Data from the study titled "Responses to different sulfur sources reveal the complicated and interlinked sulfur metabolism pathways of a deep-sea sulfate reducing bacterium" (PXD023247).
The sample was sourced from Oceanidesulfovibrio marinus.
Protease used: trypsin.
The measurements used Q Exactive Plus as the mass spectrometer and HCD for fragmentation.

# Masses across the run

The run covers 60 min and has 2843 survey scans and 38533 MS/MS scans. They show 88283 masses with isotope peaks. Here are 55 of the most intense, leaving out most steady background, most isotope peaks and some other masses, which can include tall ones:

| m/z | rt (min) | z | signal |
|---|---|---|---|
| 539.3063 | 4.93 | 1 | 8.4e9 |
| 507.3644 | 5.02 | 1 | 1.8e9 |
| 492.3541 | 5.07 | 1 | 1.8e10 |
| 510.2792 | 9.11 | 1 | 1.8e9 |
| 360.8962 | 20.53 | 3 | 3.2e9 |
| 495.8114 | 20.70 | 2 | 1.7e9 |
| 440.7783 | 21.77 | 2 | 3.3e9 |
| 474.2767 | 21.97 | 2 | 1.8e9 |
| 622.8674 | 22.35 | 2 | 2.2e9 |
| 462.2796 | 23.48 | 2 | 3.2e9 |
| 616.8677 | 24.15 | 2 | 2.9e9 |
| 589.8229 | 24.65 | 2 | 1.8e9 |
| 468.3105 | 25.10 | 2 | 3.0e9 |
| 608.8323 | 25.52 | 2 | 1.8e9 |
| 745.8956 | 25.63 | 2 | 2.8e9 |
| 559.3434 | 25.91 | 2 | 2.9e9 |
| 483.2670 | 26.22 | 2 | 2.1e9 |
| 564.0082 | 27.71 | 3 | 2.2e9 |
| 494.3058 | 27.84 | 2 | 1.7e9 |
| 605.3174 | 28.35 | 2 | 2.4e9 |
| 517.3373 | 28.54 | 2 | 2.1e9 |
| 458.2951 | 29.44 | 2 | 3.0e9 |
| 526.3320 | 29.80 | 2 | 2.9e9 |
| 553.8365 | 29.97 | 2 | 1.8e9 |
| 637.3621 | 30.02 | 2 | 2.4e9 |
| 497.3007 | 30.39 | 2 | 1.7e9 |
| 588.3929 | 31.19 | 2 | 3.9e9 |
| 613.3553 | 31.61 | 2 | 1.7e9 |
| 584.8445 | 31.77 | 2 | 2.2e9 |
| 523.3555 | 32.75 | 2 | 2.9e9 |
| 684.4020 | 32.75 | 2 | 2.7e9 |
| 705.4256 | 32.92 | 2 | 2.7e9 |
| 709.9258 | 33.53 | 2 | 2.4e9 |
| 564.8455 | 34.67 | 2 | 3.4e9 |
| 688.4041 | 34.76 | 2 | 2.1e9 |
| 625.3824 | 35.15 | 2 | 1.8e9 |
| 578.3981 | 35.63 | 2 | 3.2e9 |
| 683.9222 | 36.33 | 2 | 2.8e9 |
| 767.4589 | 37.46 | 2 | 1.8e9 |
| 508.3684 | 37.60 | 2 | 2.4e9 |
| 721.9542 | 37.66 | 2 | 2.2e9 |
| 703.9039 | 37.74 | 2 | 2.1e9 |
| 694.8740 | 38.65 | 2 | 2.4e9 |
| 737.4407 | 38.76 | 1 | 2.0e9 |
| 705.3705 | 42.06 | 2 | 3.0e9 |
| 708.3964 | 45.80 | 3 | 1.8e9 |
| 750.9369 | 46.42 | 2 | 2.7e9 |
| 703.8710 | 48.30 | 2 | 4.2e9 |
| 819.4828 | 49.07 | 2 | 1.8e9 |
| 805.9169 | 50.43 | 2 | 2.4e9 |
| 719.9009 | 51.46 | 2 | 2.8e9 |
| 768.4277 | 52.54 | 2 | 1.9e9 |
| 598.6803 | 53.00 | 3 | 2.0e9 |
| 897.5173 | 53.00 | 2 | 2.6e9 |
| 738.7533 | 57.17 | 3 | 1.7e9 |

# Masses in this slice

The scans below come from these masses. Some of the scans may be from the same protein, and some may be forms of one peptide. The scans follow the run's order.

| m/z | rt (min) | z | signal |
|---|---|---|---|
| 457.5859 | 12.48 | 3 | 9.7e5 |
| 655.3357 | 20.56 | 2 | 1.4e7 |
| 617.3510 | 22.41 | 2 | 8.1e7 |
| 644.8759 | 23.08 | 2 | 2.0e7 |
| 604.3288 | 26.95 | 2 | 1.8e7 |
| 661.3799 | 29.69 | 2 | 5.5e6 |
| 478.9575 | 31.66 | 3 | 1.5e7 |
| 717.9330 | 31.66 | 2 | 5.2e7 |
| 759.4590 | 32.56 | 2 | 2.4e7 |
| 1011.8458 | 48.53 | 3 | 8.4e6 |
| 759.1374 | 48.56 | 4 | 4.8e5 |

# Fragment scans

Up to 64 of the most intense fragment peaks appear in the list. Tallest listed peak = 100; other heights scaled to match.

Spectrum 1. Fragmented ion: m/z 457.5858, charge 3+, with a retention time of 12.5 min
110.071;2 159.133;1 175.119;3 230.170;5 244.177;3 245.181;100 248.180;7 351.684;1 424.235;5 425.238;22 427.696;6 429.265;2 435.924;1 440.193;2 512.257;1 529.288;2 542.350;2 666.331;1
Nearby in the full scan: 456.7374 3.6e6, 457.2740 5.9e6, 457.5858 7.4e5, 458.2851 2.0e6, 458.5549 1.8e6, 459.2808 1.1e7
Candidate: [+229.1629]-QAIVAM[+15.9949]AHER
Reliability: good
Peak assignments:
110.071 imm(H)
175.119 y1
230.170 tag ion
429.265 b2
512.257 y4
542.350 b3
666.331 y6-64

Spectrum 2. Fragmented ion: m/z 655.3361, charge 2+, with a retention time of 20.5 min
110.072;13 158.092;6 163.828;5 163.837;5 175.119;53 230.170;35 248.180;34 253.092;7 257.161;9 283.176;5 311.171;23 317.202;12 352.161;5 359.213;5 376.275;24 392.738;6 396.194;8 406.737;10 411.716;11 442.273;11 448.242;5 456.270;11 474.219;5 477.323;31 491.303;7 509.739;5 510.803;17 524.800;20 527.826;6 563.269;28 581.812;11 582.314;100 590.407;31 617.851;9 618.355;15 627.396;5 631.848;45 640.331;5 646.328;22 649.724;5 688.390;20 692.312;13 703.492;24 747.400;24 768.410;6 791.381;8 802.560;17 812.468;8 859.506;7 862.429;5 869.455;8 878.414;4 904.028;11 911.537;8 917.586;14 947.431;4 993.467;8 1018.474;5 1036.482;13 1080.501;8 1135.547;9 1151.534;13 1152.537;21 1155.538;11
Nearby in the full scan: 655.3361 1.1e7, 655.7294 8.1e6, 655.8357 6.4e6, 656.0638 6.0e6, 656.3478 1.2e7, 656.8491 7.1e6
Candidate: [+229.1629]-SMDEVSSAVR
Reliability: firm
Peak assignments:
158.092 y1-17
175.119 y1
230.170 tag ion
257.161 y2-17
317.202 b1
448.242 b2
563.269 b3
618.355 y6
646.328 parent-18^2
692.312 b4
747.400 y7
791.381 b5
862.429 y8
878.414 b6
947.431 b7-18
993.467 y9
1018.474 b8-18
1036.482 b8
1135.547 b9

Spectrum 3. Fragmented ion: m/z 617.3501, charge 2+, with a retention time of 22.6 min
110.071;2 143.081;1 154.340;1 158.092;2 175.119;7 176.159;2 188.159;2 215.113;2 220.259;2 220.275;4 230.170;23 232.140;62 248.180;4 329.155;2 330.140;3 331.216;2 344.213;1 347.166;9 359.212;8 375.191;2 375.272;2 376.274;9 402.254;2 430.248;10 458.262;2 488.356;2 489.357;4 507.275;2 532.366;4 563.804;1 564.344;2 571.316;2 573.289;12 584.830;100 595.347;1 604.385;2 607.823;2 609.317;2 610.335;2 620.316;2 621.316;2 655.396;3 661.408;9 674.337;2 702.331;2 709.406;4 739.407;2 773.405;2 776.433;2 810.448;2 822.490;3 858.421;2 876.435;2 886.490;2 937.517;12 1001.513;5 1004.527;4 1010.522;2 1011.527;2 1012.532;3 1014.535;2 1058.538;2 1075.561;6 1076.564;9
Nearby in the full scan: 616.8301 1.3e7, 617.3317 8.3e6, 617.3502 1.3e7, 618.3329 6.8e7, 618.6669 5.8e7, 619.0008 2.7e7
Candidate: no peptide assigned

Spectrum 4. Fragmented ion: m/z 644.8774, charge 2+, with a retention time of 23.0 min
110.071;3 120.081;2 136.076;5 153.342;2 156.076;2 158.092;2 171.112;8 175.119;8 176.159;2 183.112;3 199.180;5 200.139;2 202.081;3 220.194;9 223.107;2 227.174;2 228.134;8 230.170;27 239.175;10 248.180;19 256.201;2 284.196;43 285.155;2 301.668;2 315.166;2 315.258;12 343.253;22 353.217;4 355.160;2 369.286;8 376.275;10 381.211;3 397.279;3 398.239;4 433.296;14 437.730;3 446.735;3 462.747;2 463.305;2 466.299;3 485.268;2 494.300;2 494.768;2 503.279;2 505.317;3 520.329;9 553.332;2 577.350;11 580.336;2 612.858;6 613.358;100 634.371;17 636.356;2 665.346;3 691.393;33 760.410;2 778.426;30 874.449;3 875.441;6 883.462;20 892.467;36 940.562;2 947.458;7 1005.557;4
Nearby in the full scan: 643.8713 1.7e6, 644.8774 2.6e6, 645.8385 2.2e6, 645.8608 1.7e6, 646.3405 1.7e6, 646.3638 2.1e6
Candidate: IGLINSGGGSGK[+229.1629]
Reliability: firm
Peak assignments:
171.112 b2
199.180 int(LI-28)
200.139 int(IN-28)
202.081 int(NS)
227.174 int(LI)
228.134 int(IN)
230.170 tag ion
256.201 a3
284.196 b3
315.166 int(INS)
369.286 a4
376.275 y1
397.279 b4
398.239 int(GLIN)
433.296 y2
437.730 y8-18^2
446.735 y8^2
494.300 b5-17
494.768 y9-17^2
503.279 y9^2
520.329 y3
577.350 y4
634.371 y5
636.356 parent-17^2
691.393 y6
760.410 y7-18
778.426 y7
874.449 y8-18
875.441 y8-17
892.467 y8
1005.557 y9

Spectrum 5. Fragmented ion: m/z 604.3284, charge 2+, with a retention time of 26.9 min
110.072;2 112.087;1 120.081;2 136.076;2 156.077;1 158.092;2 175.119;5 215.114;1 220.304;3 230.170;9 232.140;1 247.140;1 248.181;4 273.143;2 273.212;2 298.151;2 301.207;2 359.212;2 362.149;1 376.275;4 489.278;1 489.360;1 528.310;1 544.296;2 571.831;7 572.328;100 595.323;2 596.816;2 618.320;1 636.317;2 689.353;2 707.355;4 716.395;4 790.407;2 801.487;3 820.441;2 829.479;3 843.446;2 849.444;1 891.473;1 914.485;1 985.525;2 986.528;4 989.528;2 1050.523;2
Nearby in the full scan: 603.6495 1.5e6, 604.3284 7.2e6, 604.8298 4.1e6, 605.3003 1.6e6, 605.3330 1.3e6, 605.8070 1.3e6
Candidate: [+229.1629]-AGGMGLIM[+15.9949]GR
Reliability: good
Peak assignments:
112.087 imm(R-17)
158.092 y1-17
175.119 y1
215.114 y2-17
230.170 tag ion
232.140 y2
273.212 a1
301.207 b1
362.149 y3-17
572.328 parent-64^2
595.323 parent-18^2
716.395 b6
801.487 a7
829.479 b7
843.446 y9-64

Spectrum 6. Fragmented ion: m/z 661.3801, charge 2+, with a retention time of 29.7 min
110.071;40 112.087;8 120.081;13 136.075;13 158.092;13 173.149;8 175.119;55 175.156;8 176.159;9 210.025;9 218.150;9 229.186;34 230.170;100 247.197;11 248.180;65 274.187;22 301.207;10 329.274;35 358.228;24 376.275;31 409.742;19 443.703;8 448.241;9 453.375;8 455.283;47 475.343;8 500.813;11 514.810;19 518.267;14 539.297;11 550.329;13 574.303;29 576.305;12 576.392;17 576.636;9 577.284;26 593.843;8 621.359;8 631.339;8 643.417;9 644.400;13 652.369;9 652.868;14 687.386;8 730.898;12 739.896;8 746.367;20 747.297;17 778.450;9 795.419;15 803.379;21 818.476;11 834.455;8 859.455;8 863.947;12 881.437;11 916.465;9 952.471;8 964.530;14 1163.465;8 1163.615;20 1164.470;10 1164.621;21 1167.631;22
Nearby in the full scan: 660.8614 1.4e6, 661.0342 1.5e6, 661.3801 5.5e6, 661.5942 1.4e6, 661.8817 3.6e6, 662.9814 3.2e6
Candidate: [+229.1629]-QWSDLSK[+229.1629]
Reliability: good
Peak assignments:
230.170 tag ion
358.228 b1
376.275 y1
576.392 y3
631.339 b3
652.369 parent-18^2
652.868 parent-17^2
746.367 b4
778.450 y5
859.455 b5
964.530 y6

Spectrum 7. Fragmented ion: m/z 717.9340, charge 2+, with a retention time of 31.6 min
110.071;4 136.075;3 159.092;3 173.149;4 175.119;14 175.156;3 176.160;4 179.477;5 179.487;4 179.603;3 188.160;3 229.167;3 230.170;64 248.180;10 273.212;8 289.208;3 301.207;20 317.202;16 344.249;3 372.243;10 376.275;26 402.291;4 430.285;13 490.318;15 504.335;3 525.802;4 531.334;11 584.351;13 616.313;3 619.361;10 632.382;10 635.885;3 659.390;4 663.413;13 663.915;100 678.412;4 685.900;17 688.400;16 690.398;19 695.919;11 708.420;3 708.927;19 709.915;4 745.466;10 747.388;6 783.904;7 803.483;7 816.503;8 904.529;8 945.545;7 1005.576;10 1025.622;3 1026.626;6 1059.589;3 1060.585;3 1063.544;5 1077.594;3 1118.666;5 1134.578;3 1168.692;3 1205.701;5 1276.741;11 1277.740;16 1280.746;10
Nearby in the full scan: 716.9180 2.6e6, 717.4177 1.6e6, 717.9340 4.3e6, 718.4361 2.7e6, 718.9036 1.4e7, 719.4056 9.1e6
Candidate: [+229.1629]-SLTTLAENK[+229.1629]
Reliability: firm
Peak assignments:
230.170 tag ion
289.208 a1
317.202 b1
376.275 y1
402.291 a2
430.285 b2
490.318 y2
531.334 b3
619.361 y3
632.382 b4
690.398 y4
708.927 parent-18^2
745.466 b5
803.483 y5
816.503 b6
904.529 y6
945.545 b7
1005.576 y7
1059.589 b8
1060.585 b8 13C
1118.666 y8

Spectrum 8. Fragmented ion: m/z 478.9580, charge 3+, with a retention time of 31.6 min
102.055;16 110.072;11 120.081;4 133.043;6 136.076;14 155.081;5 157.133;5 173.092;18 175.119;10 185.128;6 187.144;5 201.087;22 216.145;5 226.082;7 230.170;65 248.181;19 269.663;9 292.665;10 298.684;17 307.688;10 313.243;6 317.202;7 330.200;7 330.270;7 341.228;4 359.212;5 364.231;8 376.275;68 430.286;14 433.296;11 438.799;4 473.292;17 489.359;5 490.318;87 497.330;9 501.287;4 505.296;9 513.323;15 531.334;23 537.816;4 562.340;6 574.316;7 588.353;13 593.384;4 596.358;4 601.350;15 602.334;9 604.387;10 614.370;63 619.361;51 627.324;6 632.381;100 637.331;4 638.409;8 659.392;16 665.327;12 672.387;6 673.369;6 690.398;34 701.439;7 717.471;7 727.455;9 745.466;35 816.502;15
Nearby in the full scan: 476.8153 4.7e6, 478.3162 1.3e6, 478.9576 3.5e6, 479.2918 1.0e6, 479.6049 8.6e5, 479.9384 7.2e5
The same neutral mass as scan 7, in a different charge state and at about the same time. The peaks in common include that scan's b3, b4, b5, b6, y1, y2, y3 and y4.
Candidate: [+229.1629]-SLTTLAENK[+229.1629]
Reliability: firm
Peak assignments:
102.055 imm(E)
157.133 int(LA-28)
173.092 int(AE-28)
185.128 int(LA)
201.087 int(AE)
230.170 tag ion
317.202 b1
376.275 y1
430.286 b2
473.292 y2-17
490.318 y2
513.323 b3-18
531.334 b3
601.350 y3-18
602.334 y3-17
604.387 a4
614.370 b4-18
619.361 y3
632.381 b4
672.387 y4-18
673.369 y4-17
690.398 y4
717.471 a5
727.455 b5-18
745.466 b5
816.502 b6

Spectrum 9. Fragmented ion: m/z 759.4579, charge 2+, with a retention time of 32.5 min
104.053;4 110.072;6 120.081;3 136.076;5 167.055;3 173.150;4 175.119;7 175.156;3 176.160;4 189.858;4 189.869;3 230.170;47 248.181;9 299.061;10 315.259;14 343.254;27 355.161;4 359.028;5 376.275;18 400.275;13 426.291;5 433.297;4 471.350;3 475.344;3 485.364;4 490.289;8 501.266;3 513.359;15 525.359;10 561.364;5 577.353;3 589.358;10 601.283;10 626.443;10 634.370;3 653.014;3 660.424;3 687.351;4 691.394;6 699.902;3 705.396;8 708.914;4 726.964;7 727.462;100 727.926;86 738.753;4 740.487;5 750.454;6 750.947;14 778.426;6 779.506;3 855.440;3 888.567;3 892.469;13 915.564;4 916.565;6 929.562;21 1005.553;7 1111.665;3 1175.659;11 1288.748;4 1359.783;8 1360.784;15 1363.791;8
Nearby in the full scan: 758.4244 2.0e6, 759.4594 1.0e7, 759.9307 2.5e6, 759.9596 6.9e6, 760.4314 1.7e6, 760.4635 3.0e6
Compared with scan 4, this peptide measures about 229.16 Da heavier. Recurring here: scan 4's y1, y2, y4, y5, y6, y7, y8 and y9. Moved by the same mass: that scan's b2 to 400.275, b3 to 513.359, b4 to 626.443.
Candidate: [+229.1629]-IGLINSGGGSGK[+229.1629]
Reliability: firm
Peak assignments:
230.170 tag ion
315.259 a1
343.254 b1
376.275 y1
400.275 b2
433.297 y2
485.364 a3
513.359 b3
577.353 y4
626.443 b4
634.370 y5
691.394 y6
740.487 b5
750.454 parent-18^2
750.947 parent-17^2
778.426 y7
892.469 y8
1005.553 y9
1175.659 y11

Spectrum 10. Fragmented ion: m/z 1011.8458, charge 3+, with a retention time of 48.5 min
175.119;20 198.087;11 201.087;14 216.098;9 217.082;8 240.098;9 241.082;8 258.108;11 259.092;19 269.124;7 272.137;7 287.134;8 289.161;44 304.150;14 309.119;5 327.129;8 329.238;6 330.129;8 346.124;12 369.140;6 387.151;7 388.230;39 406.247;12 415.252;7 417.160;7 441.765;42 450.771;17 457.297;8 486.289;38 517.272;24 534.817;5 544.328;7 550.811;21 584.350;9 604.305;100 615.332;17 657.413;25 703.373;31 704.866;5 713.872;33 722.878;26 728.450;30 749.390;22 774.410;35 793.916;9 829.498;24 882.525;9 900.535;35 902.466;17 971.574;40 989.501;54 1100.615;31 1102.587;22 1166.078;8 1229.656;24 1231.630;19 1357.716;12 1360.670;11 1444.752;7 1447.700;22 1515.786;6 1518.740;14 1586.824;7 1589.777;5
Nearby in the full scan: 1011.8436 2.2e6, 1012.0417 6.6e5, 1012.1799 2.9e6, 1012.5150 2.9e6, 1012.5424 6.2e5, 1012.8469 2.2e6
Candidate: [+229.1629]-VQSIATAAEEQSAASEEISQAVSEVNR
Reliability: firm
Peak assignments:
175.119 y1
198.087 int(QS-18)
201.087 int(AE)
216.098 int(QS)
217.082 int(SE)
240.098 int(EQ-18)
241.082 int(EE-18)
258.108 int(EQ)
259.092 int(EE)
269.124 int(QSA-18)
272.137 y2-17
287.134 int(QSA)
289.161 y2
329.238 b1
330.129 int(AEE)
346.124 int(SEE)
369.140 int(EEQ-18)
387.151 int(EEQ)
388.230 y3
417.160 int(ASEE)
457.297 b2
517.272 y4
544.328 b3
604.305 y5
657.413 b4
703.373 y6
728.450 b5
774.410 y7
829.498 b6
882.525 b7-18
900.535 b7
902.466 y8
971.574 b8
989.501 y9
1100.615 b9
1102.587 y10
1229.656 b10
1231.630 y11
1357.716 b11
1360.670 y12
1444.752 b12
1447.700 y13
1515.786 b13
1518.740 y14
1586.824 b14
1589.777 y15

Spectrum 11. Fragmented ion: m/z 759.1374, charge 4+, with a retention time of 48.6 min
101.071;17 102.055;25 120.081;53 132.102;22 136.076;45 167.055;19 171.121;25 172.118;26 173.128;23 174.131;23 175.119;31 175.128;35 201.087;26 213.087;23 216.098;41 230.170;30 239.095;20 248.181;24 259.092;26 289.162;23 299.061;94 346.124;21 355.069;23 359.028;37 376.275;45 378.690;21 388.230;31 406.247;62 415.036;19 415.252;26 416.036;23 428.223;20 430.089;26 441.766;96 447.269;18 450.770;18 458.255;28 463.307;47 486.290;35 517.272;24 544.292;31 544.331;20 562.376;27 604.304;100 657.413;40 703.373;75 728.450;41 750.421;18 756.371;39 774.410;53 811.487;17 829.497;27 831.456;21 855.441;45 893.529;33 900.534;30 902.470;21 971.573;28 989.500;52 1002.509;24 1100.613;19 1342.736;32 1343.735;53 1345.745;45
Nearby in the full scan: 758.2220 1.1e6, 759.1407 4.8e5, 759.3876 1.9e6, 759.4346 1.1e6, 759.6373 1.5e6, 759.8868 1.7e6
The same neutral mass as scan 10, at another charge and at about the same time. The peaks in common include that scan's y2, y3, y4, y5, y6, y7, y8 and y9.
Candidate: [+229.1629]-VQSIATAAEEQSAASEEISQAVSEVNR
Reliability: firm
Peak assignments:
101.071 imm(Q)
102.055 imm(E)
175.119 y1
230.170 tag ion
289.162 y2
346.124 int(SEE)
388.230 y3
517.272 y4
544.331 b3
604.304 y5
657.413 b4
703.373 y6
728.450 b5
774.410 y7
811.487 b6-18
829.497 b6
900.534 b7
902.470 y8
971.573 b8
989.500 y9
1100.613 b9

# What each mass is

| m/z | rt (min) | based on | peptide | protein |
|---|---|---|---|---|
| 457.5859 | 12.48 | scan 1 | [+229.1629]-QAIVAM[+15.9949]AHER | Alpha-D-ribose 1-methylphosphonate 5-triphosphate diphosphatase (A0ABX6NDS3) |
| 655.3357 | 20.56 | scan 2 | [+229.1629]-SMDEVSSAVR | HAMP domain-containing protein (A0ABX6NGQ5) |
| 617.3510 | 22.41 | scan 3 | no label | - |
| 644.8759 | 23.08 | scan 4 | IGLINSGGGSGK[+229.1629] | fructose-bisphosphate aldolase (A0ABX6NJE4) |
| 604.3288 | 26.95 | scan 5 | [+229.1629]-AGGMGLIM[+15.9949]GR | fructose-bisphosphate aldolase (A0ABX6NJE4) |
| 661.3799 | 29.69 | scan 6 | [+229.1629]-QWSDLSK[+229.1629] | Alpha-D-ribose 1-methylphosphonate 5-triphosphate diphosphatase (A0ABX6NDS3) |
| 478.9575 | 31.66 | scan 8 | [+229.1629]-SLTTLAENK[+229.1629] | HAMP domain-containing protein (A0ABX6NGQ5) |
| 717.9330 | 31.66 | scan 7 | [+229.1629]-SLTTLAENK[+229.1629] | HAMP domain-containing protein (A0ABX6NGQ5) |
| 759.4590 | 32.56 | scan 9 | [+229.1629]-IGLINSGGGSGK[+229.1629] | fructose-bisphosphate aldolase (A0ABX6NJE4) |
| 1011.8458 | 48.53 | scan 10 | [+229.1629]-VQSIATAAEEQSAASEEISQAVSEVNR | HAMP domain-containing protein (A0ABX6NGQ5) |
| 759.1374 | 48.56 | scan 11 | [+229.1629]-VQSIATAAEEQSAASEEISQAVSEVNR | HAMP domain-containing protein (A0ABX6NGQ5) |

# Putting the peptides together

- Scans 1 and 6: 2 peptides of Alpha-D-ribose 1-methylphosphonate 5-triphosphate diphosphatase (E8L03_02955, A0ABX6NDS3). These scans cover residues 175-181 and 216-225 of its 379 residues.
- Scans 2, 7, 8, 10 and 11: 3 peptides of HAMP domain-containing protein (E8L03_08065, A0ABX6NGQ5). These scans cover residues 37-45, 750-776 and 784-793 of its 808 residues.
- Scans 4, 5 and 9: 2 peptides of fructose-bisphosphate aldolase (E8L03_18205, A0ABX6NJE4). These scans cover residues 285-296 and 312-321 of its 350 residues.